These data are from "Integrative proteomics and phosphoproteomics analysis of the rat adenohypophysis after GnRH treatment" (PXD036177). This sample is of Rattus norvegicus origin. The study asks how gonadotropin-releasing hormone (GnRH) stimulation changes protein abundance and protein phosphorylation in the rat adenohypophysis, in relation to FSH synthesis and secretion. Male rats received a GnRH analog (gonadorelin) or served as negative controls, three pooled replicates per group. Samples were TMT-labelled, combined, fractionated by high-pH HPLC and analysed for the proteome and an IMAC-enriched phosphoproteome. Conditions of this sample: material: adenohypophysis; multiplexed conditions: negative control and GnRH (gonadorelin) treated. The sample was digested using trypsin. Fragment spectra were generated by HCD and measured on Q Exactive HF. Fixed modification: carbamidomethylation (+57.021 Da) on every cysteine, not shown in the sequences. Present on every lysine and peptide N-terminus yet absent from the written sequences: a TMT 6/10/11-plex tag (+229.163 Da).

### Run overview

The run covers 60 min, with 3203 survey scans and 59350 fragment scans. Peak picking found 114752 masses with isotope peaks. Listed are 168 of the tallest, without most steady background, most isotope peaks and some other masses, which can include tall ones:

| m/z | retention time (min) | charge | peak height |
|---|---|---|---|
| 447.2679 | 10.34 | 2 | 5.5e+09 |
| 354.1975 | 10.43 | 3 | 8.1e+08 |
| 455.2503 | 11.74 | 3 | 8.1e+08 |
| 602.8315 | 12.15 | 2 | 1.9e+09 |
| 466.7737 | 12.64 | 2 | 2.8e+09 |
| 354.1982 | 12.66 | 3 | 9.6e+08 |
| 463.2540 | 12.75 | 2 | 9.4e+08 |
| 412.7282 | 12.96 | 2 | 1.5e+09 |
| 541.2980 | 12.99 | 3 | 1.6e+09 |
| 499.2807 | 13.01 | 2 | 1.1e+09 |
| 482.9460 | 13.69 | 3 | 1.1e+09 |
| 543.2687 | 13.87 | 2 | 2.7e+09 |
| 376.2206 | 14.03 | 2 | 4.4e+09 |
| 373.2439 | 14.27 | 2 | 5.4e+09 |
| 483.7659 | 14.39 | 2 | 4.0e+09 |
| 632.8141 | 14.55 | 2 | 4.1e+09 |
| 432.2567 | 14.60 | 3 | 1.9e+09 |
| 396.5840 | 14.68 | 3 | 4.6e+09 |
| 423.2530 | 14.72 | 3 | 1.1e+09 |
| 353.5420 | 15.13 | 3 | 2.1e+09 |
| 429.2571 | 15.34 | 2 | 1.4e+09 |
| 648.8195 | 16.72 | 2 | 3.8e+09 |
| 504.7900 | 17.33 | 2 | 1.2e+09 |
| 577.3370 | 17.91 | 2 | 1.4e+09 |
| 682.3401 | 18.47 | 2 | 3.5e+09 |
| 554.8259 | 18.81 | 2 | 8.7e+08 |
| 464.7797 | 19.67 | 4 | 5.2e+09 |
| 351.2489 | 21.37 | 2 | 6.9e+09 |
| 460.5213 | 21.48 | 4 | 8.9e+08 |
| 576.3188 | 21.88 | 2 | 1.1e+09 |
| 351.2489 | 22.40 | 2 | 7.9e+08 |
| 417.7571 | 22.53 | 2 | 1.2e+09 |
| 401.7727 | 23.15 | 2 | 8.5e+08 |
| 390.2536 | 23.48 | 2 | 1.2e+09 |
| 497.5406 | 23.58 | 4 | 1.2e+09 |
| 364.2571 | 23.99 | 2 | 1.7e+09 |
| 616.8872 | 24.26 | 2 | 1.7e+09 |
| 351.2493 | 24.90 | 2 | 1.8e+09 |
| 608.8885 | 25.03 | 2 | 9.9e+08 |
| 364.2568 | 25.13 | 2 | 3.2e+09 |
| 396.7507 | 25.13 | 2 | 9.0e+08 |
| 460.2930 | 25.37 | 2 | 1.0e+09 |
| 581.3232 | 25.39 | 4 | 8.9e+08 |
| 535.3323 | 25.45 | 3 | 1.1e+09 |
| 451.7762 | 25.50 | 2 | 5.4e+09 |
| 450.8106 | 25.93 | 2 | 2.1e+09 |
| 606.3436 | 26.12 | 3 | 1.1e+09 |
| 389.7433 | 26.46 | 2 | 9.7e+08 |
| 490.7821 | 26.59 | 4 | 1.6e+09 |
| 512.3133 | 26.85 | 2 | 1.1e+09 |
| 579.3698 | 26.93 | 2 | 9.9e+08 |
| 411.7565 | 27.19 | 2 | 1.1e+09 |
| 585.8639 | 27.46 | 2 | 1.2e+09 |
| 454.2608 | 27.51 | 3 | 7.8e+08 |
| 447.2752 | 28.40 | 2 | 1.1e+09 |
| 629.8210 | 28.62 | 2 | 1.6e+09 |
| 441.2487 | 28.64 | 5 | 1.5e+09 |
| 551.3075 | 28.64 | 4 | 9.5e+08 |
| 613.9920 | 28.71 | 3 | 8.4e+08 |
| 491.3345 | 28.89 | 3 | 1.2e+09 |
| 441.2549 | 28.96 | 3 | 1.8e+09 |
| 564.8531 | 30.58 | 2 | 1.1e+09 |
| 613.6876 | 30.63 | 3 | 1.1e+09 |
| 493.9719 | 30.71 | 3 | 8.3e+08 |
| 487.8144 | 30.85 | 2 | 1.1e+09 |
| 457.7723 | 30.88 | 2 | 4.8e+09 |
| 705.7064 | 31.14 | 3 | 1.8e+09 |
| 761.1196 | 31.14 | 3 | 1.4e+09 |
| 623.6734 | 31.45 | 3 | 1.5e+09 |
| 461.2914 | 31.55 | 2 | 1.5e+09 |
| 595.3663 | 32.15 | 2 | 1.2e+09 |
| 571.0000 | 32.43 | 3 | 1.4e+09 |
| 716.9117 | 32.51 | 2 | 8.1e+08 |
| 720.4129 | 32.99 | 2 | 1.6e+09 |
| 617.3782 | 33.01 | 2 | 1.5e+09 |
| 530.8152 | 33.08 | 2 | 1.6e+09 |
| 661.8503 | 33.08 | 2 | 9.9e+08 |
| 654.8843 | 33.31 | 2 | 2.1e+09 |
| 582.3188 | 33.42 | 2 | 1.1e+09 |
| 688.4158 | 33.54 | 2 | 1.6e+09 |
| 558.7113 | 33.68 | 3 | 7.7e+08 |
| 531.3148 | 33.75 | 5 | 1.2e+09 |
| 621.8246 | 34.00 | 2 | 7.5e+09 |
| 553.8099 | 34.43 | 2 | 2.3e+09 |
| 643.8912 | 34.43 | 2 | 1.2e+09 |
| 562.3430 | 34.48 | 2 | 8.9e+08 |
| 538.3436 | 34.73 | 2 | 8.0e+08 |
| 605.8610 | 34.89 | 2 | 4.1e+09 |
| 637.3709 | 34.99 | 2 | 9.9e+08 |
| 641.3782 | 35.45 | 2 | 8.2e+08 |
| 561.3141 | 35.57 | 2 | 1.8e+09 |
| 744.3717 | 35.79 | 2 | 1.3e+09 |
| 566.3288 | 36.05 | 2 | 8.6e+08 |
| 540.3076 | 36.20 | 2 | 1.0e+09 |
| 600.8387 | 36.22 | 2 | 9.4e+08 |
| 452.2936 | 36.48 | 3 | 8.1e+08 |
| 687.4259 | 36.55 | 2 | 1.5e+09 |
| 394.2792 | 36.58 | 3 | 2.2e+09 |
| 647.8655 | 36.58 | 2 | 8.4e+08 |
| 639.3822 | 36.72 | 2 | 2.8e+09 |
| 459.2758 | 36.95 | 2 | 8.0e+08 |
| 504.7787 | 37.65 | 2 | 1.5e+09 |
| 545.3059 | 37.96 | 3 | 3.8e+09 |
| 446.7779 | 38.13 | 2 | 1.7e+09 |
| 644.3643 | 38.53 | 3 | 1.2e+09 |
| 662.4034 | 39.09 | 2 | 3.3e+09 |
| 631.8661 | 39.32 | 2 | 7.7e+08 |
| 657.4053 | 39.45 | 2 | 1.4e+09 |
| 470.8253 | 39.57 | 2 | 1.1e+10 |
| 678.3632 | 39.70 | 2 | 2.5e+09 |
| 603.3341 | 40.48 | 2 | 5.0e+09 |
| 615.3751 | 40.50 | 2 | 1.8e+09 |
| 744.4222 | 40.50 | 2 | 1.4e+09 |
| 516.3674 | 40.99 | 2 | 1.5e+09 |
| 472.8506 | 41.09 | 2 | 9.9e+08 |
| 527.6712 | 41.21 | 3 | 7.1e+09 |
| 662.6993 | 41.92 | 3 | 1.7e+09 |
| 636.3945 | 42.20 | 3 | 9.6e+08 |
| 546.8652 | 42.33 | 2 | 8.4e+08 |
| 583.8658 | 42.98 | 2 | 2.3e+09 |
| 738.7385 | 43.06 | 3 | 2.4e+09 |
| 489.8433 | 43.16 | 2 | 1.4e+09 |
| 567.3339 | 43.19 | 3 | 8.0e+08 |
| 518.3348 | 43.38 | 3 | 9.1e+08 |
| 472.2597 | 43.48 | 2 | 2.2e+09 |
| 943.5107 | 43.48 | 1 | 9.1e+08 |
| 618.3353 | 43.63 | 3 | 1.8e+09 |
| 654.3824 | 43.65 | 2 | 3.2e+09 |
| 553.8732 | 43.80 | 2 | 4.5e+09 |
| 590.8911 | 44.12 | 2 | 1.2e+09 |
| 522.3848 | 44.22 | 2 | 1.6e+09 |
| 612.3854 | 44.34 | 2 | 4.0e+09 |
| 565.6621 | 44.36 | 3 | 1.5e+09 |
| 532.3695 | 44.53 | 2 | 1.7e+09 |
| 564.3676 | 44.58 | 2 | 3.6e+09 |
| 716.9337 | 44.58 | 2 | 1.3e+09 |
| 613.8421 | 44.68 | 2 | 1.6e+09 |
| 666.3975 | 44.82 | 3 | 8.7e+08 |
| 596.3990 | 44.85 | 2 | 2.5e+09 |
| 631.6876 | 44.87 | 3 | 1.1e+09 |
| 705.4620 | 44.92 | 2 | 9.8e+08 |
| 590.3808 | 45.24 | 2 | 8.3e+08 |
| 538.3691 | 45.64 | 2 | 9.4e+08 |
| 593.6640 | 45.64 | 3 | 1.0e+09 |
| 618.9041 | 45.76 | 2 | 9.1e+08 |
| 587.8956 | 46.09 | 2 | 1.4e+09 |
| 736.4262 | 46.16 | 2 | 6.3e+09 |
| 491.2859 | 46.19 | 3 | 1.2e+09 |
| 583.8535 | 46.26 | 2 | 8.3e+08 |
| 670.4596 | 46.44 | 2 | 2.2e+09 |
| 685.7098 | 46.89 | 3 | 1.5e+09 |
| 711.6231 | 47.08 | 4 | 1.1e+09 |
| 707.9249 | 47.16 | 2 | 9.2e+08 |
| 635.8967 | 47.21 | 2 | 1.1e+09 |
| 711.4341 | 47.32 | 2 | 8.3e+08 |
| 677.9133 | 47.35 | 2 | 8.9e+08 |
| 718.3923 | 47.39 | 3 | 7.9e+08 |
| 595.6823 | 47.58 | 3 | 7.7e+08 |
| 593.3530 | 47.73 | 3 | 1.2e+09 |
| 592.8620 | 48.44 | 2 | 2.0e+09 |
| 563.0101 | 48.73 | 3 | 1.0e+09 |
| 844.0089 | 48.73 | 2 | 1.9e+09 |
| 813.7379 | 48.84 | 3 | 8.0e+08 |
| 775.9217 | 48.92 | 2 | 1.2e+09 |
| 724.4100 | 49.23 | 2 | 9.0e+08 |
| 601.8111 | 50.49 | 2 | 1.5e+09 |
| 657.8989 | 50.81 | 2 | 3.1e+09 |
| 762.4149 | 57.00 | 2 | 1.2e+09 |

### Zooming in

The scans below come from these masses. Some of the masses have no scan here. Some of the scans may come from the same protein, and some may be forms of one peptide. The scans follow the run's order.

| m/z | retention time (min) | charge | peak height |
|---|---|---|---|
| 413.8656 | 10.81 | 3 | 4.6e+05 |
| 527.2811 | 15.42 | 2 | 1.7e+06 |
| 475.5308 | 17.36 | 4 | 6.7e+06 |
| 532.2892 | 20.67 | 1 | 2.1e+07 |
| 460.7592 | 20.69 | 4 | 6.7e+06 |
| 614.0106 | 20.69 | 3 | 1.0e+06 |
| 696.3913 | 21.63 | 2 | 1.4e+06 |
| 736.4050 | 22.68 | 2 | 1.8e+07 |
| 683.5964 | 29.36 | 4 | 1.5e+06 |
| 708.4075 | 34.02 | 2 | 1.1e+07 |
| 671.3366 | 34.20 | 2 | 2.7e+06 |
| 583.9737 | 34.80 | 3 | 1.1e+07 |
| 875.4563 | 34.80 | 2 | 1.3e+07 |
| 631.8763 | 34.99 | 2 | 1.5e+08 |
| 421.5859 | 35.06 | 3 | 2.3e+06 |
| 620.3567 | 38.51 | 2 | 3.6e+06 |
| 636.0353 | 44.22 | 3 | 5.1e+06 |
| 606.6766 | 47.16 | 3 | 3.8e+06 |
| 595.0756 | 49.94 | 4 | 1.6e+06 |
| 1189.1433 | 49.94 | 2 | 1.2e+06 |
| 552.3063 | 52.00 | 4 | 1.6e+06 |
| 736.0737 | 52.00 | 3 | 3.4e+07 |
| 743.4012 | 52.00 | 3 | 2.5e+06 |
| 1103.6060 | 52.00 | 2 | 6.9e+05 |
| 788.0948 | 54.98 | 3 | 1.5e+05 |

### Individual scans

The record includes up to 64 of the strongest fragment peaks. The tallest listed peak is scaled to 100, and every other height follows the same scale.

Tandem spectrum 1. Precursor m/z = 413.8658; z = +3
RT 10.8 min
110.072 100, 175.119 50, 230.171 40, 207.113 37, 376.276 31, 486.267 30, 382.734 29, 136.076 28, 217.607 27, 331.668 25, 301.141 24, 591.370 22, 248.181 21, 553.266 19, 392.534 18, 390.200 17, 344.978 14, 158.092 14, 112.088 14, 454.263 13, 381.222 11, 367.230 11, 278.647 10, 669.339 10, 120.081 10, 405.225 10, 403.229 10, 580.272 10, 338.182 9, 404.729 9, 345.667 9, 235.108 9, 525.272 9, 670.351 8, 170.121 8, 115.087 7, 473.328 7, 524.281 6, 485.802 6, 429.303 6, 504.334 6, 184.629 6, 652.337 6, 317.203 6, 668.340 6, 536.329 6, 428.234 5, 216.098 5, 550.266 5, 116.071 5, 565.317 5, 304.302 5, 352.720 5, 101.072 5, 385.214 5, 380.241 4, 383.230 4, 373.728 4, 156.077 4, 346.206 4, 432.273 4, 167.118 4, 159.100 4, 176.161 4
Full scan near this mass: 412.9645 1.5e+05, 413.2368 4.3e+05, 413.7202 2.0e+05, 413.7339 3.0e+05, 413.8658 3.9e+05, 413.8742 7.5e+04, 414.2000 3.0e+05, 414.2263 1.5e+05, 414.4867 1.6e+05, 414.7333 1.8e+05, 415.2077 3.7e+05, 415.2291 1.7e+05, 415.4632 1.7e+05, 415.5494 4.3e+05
What each peak is:
  175.119 y1
  403.229 y3
  550.266 y4
  390.200 b1
  553.266 b2
  345.667 b3^2
  158.092 y1-NH3
  385.214 y3-H2O
  486.267 y4-CH4SO
  525.272 a2
  392.534 parent-CH4SO^3
  110.072 Imm-H
  112.088 Imm-R-NH3
  136.076 Imm-Y
  230.171 cleaved tag
What it could be: {"CYHM(ox)IDR": "confident"}

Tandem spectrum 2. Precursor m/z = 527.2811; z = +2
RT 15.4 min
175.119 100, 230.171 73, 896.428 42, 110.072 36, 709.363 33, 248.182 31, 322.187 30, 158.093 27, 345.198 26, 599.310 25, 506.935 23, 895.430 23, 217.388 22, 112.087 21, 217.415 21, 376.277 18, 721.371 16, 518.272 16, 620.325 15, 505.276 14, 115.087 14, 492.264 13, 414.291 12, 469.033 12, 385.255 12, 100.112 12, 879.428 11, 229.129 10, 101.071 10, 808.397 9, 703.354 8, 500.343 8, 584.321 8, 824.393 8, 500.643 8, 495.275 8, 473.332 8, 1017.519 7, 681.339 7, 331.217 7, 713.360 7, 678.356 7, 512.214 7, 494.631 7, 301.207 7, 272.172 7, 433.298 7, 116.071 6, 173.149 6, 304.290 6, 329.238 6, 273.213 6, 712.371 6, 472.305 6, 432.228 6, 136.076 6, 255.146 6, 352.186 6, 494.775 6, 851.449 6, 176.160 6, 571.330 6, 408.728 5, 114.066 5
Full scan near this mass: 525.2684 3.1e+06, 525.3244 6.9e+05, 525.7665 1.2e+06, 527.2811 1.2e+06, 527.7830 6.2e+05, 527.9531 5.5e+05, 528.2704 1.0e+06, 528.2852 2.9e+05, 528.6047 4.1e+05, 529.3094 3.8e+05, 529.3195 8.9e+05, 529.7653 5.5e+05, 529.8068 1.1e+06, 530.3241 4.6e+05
What each peak is:
  175.119 y1
  709.363 y6
  345.198 b1
  492.264 b2
  620.325 b3
  721.371 b4
  808.397 b5
  879.428 b6
  158.093 y1-NH3
  229.129 y2-NH3
  703.354 b4-H2O
  851.449 a6
  518.272 parent-H2O^2
  101.071 Imm-Q
  112.087 Imm-R-NH3
  230.171 cleaved tag
What it could be: {"DFQTSAR": "probable"}

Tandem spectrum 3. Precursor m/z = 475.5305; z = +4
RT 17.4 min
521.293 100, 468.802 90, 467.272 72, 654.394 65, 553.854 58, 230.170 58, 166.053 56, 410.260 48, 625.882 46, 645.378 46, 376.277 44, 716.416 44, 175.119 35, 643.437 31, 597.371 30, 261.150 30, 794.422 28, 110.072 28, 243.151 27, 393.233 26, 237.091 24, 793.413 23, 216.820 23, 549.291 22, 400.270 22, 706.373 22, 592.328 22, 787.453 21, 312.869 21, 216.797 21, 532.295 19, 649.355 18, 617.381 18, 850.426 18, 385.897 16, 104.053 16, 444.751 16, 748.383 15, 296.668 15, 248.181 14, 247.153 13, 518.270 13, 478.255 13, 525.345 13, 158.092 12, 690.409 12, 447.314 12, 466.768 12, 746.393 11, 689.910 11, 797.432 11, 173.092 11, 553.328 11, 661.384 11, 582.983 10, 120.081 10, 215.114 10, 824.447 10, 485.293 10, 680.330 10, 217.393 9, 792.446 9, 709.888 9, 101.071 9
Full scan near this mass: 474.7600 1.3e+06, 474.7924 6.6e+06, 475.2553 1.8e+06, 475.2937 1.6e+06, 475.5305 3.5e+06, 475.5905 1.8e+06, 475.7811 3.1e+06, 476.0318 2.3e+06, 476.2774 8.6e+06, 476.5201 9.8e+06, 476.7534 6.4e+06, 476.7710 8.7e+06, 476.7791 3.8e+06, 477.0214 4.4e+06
What each peak is:
  376.277 y1
  447.314 y2
  643.437 y4
  400.270 y5^2
  468.802 y6^2
  312.869 y6^3
  525.345 y7^2
  553.854 y8^2
  597.371 y9^2
  625.882 y10^2
  654.394 y11^2
  689.910 y12^2
  393.233 b1
  521.293 b2
  592.328 b3
  649.355 b4
  706.373 b5
  793.413 b6
  850.426 b7
  645.378 y11-H2O^2
  101.071 Imm-Q
  110.072 Imm-H
  230.170 cleaved tag
  690.409 y12^2+i
What it could be: {"YQAGGSGIHRPVAK": "confident"}

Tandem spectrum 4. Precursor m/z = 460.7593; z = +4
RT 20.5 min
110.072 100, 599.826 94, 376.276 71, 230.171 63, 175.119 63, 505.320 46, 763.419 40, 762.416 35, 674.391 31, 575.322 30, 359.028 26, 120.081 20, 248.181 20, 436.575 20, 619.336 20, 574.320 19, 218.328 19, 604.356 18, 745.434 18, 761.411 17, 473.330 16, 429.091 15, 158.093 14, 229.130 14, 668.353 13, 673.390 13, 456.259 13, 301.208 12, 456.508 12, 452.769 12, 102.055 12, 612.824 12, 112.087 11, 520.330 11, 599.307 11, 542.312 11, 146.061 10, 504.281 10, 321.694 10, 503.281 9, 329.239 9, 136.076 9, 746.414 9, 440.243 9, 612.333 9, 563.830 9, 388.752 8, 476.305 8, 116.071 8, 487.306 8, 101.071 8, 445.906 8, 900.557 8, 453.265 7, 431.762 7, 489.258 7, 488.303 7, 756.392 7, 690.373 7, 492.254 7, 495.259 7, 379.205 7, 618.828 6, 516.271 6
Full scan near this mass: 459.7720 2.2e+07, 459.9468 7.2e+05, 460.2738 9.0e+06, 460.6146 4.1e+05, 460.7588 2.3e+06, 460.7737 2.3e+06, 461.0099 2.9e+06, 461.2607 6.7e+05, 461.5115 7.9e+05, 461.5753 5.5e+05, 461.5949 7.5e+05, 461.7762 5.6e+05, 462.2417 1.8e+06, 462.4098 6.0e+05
What each peak is:
  376.276 y1
  505.320 y2
  321.694 y3^2
  379.205 y4^2
  492.254 y6^2
  618.828 y8^2
  756.392 y10^2
  329.239 b1
  476.305 b2
  542.312 b7^2
  599.826 b8^2
  668.353 b9^2
  445.906 b9^3
  487.306 y2-H2O
  456.259 parent-H2O^4
  456.508 parent-NH3^4
  101.071 Imm-Q
  102.055 Imm-E
  110.072 Imm-H
  112.087 Imm-R-NH3
  120.081 Imm-F
  230.171 cleaved tag
What it could be: {"VFQPRPEDHEK": "confident"}

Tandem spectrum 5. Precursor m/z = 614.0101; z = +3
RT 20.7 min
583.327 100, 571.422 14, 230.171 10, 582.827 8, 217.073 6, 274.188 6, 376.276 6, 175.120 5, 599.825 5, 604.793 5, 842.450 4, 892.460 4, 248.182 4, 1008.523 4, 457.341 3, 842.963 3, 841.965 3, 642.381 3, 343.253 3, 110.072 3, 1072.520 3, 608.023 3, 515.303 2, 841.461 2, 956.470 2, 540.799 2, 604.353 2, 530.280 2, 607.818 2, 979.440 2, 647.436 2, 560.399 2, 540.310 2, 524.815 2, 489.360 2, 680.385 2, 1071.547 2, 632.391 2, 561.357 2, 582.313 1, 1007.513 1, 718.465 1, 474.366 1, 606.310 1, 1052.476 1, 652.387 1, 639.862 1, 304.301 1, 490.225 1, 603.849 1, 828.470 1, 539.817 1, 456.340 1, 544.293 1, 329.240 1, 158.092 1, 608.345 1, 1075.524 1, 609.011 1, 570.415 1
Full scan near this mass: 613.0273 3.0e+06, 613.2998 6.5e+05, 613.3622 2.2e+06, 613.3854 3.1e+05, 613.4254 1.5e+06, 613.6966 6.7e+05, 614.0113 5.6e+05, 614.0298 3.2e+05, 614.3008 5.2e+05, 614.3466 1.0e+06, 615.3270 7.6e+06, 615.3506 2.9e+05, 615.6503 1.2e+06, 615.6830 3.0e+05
The same neutral mass as scan 4, at another charge and at about the same time. Shared peaks include that scan's b1, b8^2 and y1.
What each peak is:
  376.276 y1
  642.381 y3
  329.240 b1
  599.825 b8^2
  608.345 parent-NH3^3
  110.072 Imm-H
  230.171 cleaved tag
What it could be: {"VFQPRPEDHEK": "probable"}

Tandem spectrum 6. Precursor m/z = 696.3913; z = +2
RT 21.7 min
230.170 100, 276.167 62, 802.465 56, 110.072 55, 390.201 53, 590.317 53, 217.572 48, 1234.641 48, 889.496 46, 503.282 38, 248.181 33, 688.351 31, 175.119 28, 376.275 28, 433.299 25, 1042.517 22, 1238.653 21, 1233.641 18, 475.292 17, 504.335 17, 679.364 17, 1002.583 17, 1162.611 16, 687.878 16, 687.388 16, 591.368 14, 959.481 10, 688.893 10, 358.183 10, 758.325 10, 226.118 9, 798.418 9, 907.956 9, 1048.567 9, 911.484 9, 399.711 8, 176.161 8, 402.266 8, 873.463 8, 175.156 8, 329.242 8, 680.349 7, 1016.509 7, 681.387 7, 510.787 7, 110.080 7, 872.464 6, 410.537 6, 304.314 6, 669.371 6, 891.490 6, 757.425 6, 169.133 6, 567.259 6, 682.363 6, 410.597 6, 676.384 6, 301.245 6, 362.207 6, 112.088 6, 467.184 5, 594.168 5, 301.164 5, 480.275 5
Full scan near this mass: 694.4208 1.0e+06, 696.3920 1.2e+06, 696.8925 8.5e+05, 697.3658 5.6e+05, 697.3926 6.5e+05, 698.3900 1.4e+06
What each peak is:
  376.275 y1
  433.299 y2
  504.335 y3
  591.368 y4
  802.465 y6
  889.496 y7
  1002.583 y8
  390.201 b1
  503.282 b2
  590.317 b3
  959.481 b7
  1016.509 b8
  872.464 y7-NH3
  362.207 a1
  475.292 a2
  687.388 parent-H2O^2
  687.878 parent-NH3^2
  230.170 cleaved tag
What it could be: {"CISPNSAGK": "confident"}

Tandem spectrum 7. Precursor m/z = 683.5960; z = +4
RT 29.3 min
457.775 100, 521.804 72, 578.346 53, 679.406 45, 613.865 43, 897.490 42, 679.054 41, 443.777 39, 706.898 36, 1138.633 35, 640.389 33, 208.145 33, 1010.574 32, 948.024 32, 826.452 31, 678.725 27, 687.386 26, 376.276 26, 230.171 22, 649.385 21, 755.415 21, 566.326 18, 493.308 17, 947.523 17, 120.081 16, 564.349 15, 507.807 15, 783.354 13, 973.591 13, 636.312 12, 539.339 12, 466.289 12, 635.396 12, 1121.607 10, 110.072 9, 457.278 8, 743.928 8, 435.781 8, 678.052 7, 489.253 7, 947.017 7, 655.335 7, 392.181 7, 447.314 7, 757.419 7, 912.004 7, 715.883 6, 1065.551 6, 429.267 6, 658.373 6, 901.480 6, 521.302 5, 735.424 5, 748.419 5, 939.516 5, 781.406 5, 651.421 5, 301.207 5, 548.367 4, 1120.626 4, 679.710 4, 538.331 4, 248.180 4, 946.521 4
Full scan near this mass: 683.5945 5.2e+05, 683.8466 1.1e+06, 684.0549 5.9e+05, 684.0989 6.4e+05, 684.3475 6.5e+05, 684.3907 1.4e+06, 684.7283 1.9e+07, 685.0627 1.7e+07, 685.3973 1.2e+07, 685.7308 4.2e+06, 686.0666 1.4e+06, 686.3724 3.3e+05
What each peak is:
  376.276 y1
  447.314 y2
  548.367 y3
  635.396 y4
  973.591 y8
  743.928 y13^2
  901.480 y16^2
  489.253 b3
  636.312 b4
  783.354 b5
  110.072 Imm-H
  120.081 Imm-F
  230.171 cleaved tag
What it could be: {"GSDFM(ox)FGEEAPAHHPAAVSTAK": "probable"}

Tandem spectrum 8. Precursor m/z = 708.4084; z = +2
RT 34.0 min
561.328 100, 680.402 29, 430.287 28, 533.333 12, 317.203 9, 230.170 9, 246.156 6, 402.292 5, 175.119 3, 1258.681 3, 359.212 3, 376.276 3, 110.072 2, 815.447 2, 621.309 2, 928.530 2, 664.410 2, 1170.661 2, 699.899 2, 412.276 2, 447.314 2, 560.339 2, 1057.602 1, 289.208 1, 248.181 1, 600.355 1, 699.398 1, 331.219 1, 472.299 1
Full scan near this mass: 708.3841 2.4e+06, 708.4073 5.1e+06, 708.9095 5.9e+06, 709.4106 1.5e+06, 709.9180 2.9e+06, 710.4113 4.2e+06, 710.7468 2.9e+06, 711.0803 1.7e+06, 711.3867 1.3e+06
What each peak is:
  175.119 y1
  246.156 y2
  1057.602 y9
  359.212 b1
  472.299 b2
  600.355 b3
  815.447 b5
  928.530 b6
  1170.661 b8
  331.219 a1
  699.398 parent-H2O^2
  699.899 parent-NH3^2
  230.170 cleaved tag
What it could be: {"ELQSQILEAR": "probable"}

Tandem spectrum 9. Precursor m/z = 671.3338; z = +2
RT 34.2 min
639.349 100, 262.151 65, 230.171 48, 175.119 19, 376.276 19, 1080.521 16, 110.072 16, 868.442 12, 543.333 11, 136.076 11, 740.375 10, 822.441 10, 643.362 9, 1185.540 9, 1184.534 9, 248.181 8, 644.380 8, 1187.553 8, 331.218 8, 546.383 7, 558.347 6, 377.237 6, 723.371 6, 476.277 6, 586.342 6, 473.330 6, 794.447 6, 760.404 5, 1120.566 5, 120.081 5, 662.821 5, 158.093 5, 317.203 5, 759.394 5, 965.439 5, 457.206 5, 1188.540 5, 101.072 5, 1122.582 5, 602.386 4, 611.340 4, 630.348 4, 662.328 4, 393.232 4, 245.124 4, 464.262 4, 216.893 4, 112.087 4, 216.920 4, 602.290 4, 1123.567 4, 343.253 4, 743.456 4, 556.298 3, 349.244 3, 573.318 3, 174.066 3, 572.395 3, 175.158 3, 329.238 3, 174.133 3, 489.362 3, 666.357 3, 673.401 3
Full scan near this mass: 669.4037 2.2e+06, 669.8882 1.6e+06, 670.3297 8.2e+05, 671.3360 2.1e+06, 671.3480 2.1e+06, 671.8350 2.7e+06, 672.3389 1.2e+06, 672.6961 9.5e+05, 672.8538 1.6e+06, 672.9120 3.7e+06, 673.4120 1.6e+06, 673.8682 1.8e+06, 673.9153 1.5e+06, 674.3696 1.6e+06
What each peak is:
  175.119 y1
  262.151 y2
  602.290 y5
  965.439 y8
  377.237 b1
  611.340 b3
  868.442 b5
  1080.521 b7
  158.093 y1-NH3
  245.124 y2-NH3
  457.206 y4-NH3
  349.244 a1
  662.328 parent-H2O^2
  662.821 parent-NH3^2
  101.072 Imm-Q
  112.087 Imm-R-NH3
  120.081 Imm-F
  230.171 cleaved tag
What it could be: {"FSFEQPDSR": "probable"}

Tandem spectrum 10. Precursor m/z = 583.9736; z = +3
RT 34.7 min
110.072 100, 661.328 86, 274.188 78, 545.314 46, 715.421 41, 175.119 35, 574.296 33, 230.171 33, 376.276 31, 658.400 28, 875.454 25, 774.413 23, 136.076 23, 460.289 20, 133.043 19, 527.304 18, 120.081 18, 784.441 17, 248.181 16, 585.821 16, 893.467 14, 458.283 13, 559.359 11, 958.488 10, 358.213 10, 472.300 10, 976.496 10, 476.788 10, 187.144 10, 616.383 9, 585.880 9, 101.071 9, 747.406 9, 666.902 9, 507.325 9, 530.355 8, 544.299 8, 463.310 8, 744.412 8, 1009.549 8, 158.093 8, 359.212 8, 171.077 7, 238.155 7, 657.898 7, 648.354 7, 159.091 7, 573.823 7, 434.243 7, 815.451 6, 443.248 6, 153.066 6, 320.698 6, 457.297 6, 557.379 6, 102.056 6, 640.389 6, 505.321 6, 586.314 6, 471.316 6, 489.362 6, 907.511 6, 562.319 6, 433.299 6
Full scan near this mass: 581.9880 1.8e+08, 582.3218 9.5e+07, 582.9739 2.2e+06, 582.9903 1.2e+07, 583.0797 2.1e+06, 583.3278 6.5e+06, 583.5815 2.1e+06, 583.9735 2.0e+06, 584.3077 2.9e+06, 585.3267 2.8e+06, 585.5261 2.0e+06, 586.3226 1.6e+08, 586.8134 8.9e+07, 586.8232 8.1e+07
What each peak is:
  175.119 y1
  274.188 y2
  574.296 y5
  661.328 y6
  774.413 y7
  359.212 b1
  458.283 b2
  545.314 b3
  658.400 b4
  715.421 b5
  875.454 b6
  976.496 b7
  158.093 y1-NH3
  527.304 b3-H2O
  640.389 b4-H2O
  958.488 b7-H2O
  101.071 Imm-Q
  102.056 Imm-E
  133.043 Imm-C(cam)
  230.171 cleaved tag
What it could be: {"EVSLGCTLSGQDVR": "confident"}

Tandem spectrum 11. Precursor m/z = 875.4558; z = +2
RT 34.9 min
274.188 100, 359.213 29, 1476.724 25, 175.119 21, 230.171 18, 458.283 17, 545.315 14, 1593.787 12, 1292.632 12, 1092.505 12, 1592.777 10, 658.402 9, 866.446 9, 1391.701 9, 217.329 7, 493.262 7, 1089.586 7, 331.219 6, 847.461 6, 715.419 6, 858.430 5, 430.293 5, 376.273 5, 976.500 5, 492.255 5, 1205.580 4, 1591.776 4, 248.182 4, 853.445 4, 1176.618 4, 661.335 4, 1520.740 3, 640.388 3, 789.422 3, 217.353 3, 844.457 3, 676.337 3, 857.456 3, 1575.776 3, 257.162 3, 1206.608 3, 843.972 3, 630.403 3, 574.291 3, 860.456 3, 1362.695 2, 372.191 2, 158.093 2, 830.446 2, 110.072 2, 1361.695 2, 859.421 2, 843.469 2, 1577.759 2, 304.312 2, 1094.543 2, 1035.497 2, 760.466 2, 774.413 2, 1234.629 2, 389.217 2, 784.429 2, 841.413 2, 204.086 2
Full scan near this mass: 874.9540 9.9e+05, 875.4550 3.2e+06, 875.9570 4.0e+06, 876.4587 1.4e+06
Same neutral mass as scan 10, at another charge and at about the same time. The peaks in common include that scan's b4, b5, b7, y1, y2, y5, y6 and y7.
What each peak is:
  175.119 y1
  274.188 y2
  389.217 y3
  574.291 y5
  661.335 y6
  774.413 y7
  1035.497 y9
  1092.505 y10
  1292.632 y12
  1391.701 y13
  359.213 b1
  458.283 b2
  545.315 b3
  658.402 b4
  715.419 b5
  976.500 b7
  1089.586 b8
  1176.618 b9
  1361.695 b11
  1476.724 b12
  1575.776 b13
  158.093 y1-NH3
  257.162 y2-NH3
  372.191 y3-NH3
  857.456 y8-H2O
  858.430 y8-NH3
  640.388 b4-H2O
  331.219 a1
  430.293 a2
  630.403 a4
  866.446 parent-H2O^2
  230.171 cleaved tag
  1362.695 b11+i
What it could be: {"EVSLGCTLSGQDVR": "confident"}

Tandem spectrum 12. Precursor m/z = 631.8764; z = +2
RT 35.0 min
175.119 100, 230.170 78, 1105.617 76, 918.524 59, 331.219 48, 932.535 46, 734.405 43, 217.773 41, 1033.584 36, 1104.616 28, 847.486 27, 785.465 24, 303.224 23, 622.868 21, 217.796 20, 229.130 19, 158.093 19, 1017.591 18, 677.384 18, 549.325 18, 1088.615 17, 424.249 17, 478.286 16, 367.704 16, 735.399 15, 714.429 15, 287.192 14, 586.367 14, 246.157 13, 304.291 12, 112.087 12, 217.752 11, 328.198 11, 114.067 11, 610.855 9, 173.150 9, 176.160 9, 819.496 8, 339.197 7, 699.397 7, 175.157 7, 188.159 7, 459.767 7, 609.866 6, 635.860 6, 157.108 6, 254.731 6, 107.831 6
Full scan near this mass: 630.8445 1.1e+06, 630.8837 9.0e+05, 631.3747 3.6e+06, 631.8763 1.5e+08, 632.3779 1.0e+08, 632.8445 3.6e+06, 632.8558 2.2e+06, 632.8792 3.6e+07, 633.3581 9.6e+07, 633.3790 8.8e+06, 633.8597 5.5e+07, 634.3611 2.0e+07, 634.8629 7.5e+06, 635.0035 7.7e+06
What each peak is:
  175.119 y1
  246.157 y2
  586.367 y6
  714.429 y7
  785.465 y8
  932.535 y9
  331.219 b1
  478.286 b2
  549.325 b3
  677.384 b4
  734.405 b5
  847.486 b6
  918.524 b7
  1017.591 b8
  157.108 y1-H2O
  158.093 y1-NH3
  229.130 y2-NH3
  328.198 y3-NH3
  303.224 a1
  819.496 a6
  622.868 parent-H2O^2
  112.087 Imm-R-NH3
  230.170 cleaved tag
What it could be: {"TFAQGLAVAR": "confident"}

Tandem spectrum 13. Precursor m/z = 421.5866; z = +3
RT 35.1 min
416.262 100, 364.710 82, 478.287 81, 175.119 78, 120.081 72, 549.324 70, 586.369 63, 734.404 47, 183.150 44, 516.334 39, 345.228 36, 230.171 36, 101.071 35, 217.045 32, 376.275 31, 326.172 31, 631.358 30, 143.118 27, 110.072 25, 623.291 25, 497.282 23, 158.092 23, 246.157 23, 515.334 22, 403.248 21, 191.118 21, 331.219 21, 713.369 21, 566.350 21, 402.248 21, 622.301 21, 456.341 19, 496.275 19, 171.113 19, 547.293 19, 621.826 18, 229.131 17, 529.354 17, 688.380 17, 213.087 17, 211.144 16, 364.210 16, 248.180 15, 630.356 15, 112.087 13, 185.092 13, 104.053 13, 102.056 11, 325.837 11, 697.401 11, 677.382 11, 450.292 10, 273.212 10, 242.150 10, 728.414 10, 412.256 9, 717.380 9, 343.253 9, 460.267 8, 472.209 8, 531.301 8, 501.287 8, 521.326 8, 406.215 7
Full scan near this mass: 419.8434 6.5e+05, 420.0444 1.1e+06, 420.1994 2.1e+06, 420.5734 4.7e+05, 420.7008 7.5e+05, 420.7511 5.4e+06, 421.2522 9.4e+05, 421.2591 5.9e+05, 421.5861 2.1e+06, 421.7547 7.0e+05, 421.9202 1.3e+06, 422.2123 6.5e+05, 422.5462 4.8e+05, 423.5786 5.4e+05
The same neutral mass as scan 12, at another charge and at about the same time. Recurring here: scan 12's b1, b2, b3, b4, b5, y1, y2 and y6.
What each peak is:
  175.119 y1
  246.157 y2
  345.228 y3
  416.262 y4
  586.369 y6
  331.219 b1
  478.287 b2
  549.324 b3
  677.382 b4
  734.404 b5
  158.092 y1-NH3
  229.131 y2-NH3
  697.401 y7-NH3
  717.380 b5-NH3
  450.292 a2
  521.326 a3
  143.118 int. GL-CO
  171.113 int. GL
  242.150 int. GLA
  101.071 Imm-Q
  112.087 Imm-R-NH3
  120.081 Imm-F
  230.171 cleaved tag
What it could be: {"TFAQGLAVAR": "confident"}

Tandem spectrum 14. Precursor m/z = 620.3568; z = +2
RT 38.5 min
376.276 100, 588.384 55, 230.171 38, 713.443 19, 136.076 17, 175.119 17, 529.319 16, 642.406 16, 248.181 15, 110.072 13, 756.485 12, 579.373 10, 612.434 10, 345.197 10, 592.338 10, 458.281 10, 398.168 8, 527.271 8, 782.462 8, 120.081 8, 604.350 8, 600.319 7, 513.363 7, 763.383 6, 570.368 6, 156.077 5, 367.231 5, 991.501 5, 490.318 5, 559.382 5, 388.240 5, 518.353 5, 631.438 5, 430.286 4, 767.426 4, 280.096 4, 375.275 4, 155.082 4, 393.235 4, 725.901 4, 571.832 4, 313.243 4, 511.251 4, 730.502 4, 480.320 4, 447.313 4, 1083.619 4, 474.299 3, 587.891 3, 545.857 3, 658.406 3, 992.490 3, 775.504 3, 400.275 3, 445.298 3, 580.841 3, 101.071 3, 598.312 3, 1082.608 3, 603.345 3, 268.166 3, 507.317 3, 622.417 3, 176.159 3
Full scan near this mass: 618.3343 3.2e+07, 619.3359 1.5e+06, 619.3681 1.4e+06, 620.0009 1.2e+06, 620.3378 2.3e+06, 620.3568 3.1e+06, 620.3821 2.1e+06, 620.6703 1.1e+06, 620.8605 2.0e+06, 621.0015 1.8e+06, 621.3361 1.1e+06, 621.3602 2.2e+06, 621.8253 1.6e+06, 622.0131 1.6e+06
What each peak is:
  175.119 y1
  598.312 y5
  345.197 b1
  458.281 b2
  529.319 b3
  642.406 b4
  430.286 a2
  101.071 Imm-Q
  110.072 Imm-H
  230.171 cleaved tag
What it could be: {"DLALHQTGR": "probable"}

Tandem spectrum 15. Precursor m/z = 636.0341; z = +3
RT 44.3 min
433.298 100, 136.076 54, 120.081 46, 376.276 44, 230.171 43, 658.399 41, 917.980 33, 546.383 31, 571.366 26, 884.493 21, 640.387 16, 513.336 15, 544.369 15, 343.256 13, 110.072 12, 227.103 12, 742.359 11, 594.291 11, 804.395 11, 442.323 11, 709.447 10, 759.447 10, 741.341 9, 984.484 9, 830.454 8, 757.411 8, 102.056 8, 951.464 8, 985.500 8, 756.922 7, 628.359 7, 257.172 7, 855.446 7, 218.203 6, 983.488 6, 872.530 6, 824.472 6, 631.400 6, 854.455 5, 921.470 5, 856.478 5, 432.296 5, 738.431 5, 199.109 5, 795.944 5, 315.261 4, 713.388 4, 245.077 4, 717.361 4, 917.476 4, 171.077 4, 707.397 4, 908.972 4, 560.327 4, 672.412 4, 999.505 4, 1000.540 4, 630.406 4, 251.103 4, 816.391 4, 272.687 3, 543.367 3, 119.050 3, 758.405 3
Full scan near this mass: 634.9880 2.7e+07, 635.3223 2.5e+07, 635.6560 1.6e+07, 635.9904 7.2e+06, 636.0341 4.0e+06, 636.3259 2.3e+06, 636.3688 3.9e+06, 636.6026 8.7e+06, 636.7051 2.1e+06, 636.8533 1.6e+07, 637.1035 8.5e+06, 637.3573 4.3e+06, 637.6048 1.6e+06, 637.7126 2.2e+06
What each peak is:
  376.276 y1
  544.369 y3
  272.687 y3^2
  631.400 y4
  672.412 b4
  759.447 b5
  872.530 b6
  230.171 cleaved tag
What it could be: {"TLLDSLQSTSSPAK": "probable"}
Probably co-isolated: IVESPEFSKDEDYLGK, charge 4, m/z 636.60; its peaks: y2 433.298, b2 442.323, y3 546.383, b3 571.366, b4 658.399, y4 709.447, y5 824.472, b6 884.493

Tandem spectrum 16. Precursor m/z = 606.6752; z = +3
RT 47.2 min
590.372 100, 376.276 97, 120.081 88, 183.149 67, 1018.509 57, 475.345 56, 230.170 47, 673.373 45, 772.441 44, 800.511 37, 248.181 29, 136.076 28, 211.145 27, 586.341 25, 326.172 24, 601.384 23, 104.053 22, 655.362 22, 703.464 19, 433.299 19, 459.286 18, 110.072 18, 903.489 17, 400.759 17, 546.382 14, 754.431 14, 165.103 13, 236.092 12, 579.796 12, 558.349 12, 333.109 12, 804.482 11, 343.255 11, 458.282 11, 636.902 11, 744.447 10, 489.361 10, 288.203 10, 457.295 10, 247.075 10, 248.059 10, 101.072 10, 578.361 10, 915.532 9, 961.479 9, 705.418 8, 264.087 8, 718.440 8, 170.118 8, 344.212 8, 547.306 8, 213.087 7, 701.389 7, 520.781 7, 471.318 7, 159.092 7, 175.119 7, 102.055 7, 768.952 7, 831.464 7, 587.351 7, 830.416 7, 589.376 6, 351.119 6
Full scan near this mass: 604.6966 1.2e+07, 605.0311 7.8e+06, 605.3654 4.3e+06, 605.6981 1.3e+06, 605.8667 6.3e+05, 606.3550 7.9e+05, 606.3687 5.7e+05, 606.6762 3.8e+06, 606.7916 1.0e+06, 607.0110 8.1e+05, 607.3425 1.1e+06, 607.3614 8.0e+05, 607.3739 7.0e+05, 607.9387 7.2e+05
What each peak is:
  376.276 y1
  475.345 y2
  590.372 y3
  800.511 y5
  400.759 y5^2
  915.532 y6
  344.212 b1
  457.295 b2
  586.341 b3
  673.373 b4
  772.441 b5
  903.489 b6
  1018.509 b7
  655.362 b4-H2O
  754.431 b5-H2O
  558.349 a3
  744.447 a5
  183.149 int. PI-CO
  211.145 int. PI
  213.087 int. DP
  247.075 int. MD
  326.172 int. DPI
  102.055 Imm-E
  104.053 Imm-M
  230.170 cleaved tag
What it could be: {"NIESVMDPIDVK": "confident"}

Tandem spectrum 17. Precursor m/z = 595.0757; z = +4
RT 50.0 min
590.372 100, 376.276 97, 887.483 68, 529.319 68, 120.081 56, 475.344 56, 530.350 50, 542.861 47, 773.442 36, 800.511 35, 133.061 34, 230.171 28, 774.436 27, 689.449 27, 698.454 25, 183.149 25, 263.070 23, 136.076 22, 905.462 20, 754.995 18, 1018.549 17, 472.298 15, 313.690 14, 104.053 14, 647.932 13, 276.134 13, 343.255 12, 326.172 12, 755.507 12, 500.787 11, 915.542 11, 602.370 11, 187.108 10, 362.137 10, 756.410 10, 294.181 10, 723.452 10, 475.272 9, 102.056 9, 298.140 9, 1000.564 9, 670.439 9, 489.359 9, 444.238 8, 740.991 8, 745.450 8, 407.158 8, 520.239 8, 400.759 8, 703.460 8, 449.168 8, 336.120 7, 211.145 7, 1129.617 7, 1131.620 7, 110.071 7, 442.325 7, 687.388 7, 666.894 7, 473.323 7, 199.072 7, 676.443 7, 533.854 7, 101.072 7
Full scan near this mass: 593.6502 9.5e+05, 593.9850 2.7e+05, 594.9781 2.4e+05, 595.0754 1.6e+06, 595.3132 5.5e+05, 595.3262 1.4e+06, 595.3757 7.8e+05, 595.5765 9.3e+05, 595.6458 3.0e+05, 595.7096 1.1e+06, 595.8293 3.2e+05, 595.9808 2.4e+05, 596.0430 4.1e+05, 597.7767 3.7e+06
Compared with scan 16, the neutral mass is about 559.27 Da heavier. Recurring here: scan 16's y1, y2, y3, y5, y5^2 and y6.
What each peak is:
  376.276 y1
  475.344 y2
  590.372 y3
  703.460 y4
  800.511 y5
  400.759 y5^2
  915.542 y6
  343.255 b1
  472.298 b2
  529.319 b3
  773.442 b5
  887.483 b6
  1000.564 b7
  1129.617 b8
  745.450 a5
  183.149 int. PI-CO
  187.108 int. SV
  211.145 int. PI
  263.070 int. M(ox)D
  326.172 int. DPI
  362.137 int. VM(ox)D
  449.168 int. SVM(ox)D
  102.056 Imm-E
  104.053 Imm-M
  120.081 Imm-F
  230.171 cleaved tag
What it could be: {"LEGPFNIESVM(ox)DPIDVK": "confident"}

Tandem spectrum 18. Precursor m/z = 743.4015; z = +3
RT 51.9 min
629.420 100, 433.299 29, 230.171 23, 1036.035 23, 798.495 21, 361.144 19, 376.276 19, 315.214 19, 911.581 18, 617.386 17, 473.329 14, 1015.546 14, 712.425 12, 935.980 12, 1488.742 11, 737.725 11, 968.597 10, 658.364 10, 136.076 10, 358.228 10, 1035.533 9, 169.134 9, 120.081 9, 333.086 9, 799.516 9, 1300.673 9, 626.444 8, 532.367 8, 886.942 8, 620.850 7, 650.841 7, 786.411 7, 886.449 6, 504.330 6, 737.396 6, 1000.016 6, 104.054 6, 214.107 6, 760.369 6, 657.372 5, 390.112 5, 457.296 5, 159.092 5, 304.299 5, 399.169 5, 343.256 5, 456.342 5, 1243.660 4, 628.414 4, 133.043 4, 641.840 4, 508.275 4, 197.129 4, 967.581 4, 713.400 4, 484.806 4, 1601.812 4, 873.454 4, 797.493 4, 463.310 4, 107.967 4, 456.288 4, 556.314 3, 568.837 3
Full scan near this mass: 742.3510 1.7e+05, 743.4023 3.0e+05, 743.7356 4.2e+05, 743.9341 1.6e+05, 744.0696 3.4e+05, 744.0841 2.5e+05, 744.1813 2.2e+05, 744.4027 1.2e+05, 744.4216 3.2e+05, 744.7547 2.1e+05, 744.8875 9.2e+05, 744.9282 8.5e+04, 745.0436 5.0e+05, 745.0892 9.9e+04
What each peak is: none made
What it could be: unassigned

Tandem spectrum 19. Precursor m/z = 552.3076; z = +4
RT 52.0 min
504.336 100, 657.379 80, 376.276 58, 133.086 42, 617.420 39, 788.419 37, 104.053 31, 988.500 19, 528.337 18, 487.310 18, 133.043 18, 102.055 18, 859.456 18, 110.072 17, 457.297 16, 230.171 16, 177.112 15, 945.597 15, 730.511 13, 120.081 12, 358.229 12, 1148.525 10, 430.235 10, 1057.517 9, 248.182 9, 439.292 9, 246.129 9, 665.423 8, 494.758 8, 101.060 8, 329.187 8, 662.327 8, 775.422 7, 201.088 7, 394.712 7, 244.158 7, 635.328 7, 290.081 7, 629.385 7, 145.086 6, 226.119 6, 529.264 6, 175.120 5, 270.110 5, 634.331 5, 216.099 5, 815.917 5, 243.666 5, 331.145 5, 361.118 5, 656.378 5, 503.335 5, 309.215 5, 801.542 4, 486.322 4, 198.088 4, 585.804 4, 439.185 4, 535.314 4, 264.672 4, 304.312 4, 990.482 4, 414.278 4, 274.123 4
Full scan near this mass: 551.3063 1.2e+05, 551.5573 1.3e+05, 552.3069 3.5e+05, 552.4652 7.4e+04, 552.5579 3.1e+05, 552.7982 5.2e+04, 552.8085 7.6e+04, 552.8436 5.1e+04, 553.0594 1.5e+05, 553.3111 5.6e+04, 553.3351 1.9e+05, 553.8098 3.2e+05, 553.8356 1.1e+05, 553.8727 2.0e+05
What each peak is:
  376.276 y1
  504.336 y2
  617.420 y3
  309.215 y3^2
  730.511 y4
  801.542 y5
  945.597 y7
  775.422 y12^2
  358.229 b1
  457.297 b2
  528.337 b3
  657.379 b4
  788.419 b5
  859.456 b6
  988.500 b7
  1148.525 b8
  486.322 y2-H2O
  487.310 y2-NH3
  244.158 y2-NH3^2
  439.292 b2-H2O
  629.385 a4
  198.088 int. GSA-H2O
  201.088 int. AE
  216.099 int. GSA
  246.129 int. CI-CO
  274.123 int. CI
  290.081 int. EC
  331.145 int. CIG
  361.118 int. AEC
  102.055 Imm-E
  104.053 Imm-M
  133.043 Imm-C(cam)
  230.171 cleaved tag
What it could be: {"QVAEMAECIGSALIQK": "confident"}

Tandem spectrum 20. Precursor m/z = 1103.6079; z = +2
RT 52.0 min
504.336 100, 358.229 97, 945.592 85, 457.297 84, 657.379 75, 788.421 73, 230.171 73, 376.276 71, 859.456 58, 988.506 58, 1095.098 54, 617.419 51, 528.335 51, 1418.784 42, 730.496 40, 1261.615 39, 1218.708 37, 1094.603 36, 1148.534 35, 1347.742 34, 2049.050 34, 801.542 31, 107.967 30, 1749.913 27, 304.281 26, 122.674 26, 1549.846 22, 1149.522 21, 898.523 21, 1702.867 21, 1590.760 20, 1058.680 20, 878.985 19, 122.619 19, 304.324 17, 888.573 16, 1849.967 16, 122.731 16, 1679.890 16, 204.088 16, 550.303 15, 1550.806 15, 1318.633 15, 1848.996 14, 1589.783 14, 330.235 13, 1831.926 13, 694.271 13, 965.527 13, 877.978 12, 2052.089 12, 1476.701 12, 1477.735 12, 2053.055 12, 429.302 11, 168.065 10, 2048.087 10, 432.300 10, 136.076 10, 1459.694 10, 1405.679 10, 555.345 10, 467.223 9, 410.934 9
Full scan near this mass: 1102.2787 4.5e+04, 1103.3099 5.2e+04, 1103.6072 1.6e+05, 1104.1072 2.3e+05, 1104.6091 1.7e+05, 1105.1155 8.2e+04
Same neutral mass as scan 19, in a different charge state and at about the same time. The peaks in common include that scan's b7, b8, y1, y2, y3, y4, y5 and y7.
What each peak is:
  376.276 y1
  504.336 y2
  617.419 y3
  730.496 y4
  801.542 y5
  888.573 y6
  945.592 y7
  1058.680 y8
  1218.708 y9
  1347.742 y10
  1418.784 y11
  1549.846 y12
  1749.913 y14
  1848.996 y15
  358.229 b1
  457.297 b2
  528.335 b3
  657.379 b4
  788.421 b5
  859.456 b6
  988.506 b7
  1148.534 b8
  1261.615 b9
  1318.633 b10
  1405.679 b11
  1476.701 b12
  1589.783 b13
  1702.867 b14
  1459.694 b12-NH3
  330.235 a1
  429.302 a2
  1094.603 parent-H2O^2
  1095.098 parent-NH3^2
  230.171 cleaved tag
What it could be: {"QVAEMAECIGSALIQK": "confident"}

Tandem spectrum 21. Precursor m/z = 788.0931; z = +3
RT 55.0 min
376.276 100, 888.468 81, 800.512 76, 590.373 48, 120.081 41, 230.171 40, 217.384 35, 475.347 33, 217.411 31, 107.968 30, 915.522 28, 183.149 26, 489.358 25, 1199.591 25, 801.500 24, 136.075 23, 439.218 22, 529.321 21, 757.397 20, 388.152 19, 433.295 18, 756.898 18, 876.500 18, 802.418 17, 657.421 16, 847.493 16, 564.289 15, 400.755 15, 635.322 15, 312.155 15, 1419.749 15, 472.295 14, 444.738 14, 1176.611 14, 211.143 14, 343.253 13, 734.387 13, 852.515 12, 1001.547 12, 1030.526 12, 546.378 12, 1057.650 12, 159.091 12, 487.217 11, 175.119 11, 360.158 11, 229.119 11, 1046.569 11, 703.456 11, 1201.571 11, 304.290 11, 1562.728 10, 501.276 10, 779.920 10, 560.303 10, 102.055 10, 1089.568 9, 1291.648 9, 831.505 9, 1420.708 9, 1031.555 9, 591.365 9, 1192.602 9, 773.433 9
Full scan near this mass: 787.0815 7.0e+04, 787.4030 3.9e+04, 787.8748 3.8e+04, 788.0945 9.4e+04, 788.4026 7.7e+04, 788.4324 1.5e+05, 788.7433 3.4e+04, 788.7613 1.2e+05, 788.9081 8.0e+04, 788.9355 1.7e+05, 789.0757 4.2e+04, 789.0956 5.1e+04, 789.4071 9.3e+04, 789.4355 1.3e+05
Against scan 17, the neutral mass is about 15.02 Da lighter. The peaks in common include scan 17's b5, y1, y2, y3, y4, y5, y5^2 and y6.
What each peak is:
  376.276 y1
  475.347 y2
  590.373 y3
  703.456 y4
  800.512 y5
  400.755 y5^2
  915.522 y6
  1046.569 y7
  343.253 b1
  472.295 b2
  529.321 b3
  773.433 b5
  888.468 b6
  1001.547 b7
  1199.591 b9-H2O
  183.149 int. PI-CO
  211.143 int. PI
  229.119 int. N(deam)I
  360.158 int. PFN(deam)
  102.055 Imm-E
  120.081 Imm-F
  230.171 cleaved tag
What it could be: {"LEGPFN(deam)IESVMDPIDVK": "confident"}

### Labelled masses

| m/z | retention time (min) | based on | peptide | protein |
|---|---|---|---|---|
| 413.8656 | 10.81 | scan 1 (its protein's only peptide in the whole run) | CYHM(ox)IDR | Atcay (rests on one peptide) |
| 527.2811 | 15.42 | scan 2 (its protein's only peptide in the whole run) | DFQTSAR | Kansl3 (rests on one peptide) |
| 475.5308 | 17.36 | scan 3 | YQAGGSGIHRPVAK | Rrp12 |
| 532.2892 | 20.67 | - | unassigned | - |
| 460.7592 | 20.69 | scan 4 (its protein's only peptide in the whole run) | VFQPRPEDHEK | Mrpl30 (rests on one peptide) |
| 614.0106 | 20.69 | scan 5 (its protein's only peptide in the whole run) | VFQPRPEDHEK | Mrpl30 (rests on one peptide) |
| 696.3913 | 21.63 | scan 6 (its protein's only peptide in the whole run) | CISPNSAGK | Cfhr1 (rests on one peptide) |
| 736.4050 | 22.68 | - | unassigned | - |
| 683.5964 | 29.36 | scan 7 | GSDFM(ox)FGEEAPAHHPAAVSTAK | Rrp12 |
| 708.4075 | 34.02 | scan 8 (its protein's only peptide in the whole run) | ELQSQILEAR | Dpm3 (rests on one peptide) |
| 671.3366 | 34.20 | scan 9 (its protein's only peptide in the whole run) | FSFEQPDSR | Casp1 (rests on one peptide) |
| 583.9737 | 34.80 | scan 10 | EVSLGCTLSGQDVR | Sntb2 |
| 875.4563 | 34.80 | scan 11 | EVSLGCTLSGQDVR | Sntb2 |
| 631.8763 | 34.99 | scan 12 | TFAQGLAVAR | Gpc4 |
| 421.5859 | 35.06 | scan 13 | TFAQGLAVAR | Gpc4 |
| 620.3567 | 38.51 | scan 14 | DLALHQTGR | L2hgdh |
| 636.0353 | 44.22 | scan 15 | TLLDSLQSTSSPAK | Rrp12 |
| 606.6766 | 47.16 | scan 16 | NIESVMDPIDVK | Gpc4 |
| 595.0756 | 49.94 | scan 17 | LEGPFNIESVM(ox)DPIDVK | Gpc4 |
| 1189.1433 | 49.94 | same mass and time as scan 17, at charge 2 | LEGPFNIESVM(ox)DPIDVK | Gpc4 |
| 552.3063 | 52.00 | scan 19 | QVAEMAECIGSALIQK | Acsl1 |
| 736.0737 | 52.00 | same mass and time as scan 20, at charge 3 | QVAEMAECIGSALIQK | Acsl1 |
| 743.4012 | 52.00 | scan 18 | unassigned | - |
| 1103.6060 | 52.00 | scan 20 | QVAEMAECIGSALIQK | Acsl1 |
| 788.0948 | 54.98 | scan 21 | LEGPFN(deam)IESVMDPIDVK | Gpc4 |

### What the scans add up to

- Scans 3, 7 and 15: 3 peptides of Ribosomal RNA processing 12 (Rrp12, M0R3M8). These scans cover residues 266-287, 821-834 and 1210-1223 of its 1295 residues.
- Scans 12, 13, 16, 17 and 21: 3 peptides of Glypican 4 (Gpc4, Q642B0). These scans cover residues 220-229 and 302-318 of its 557 residues.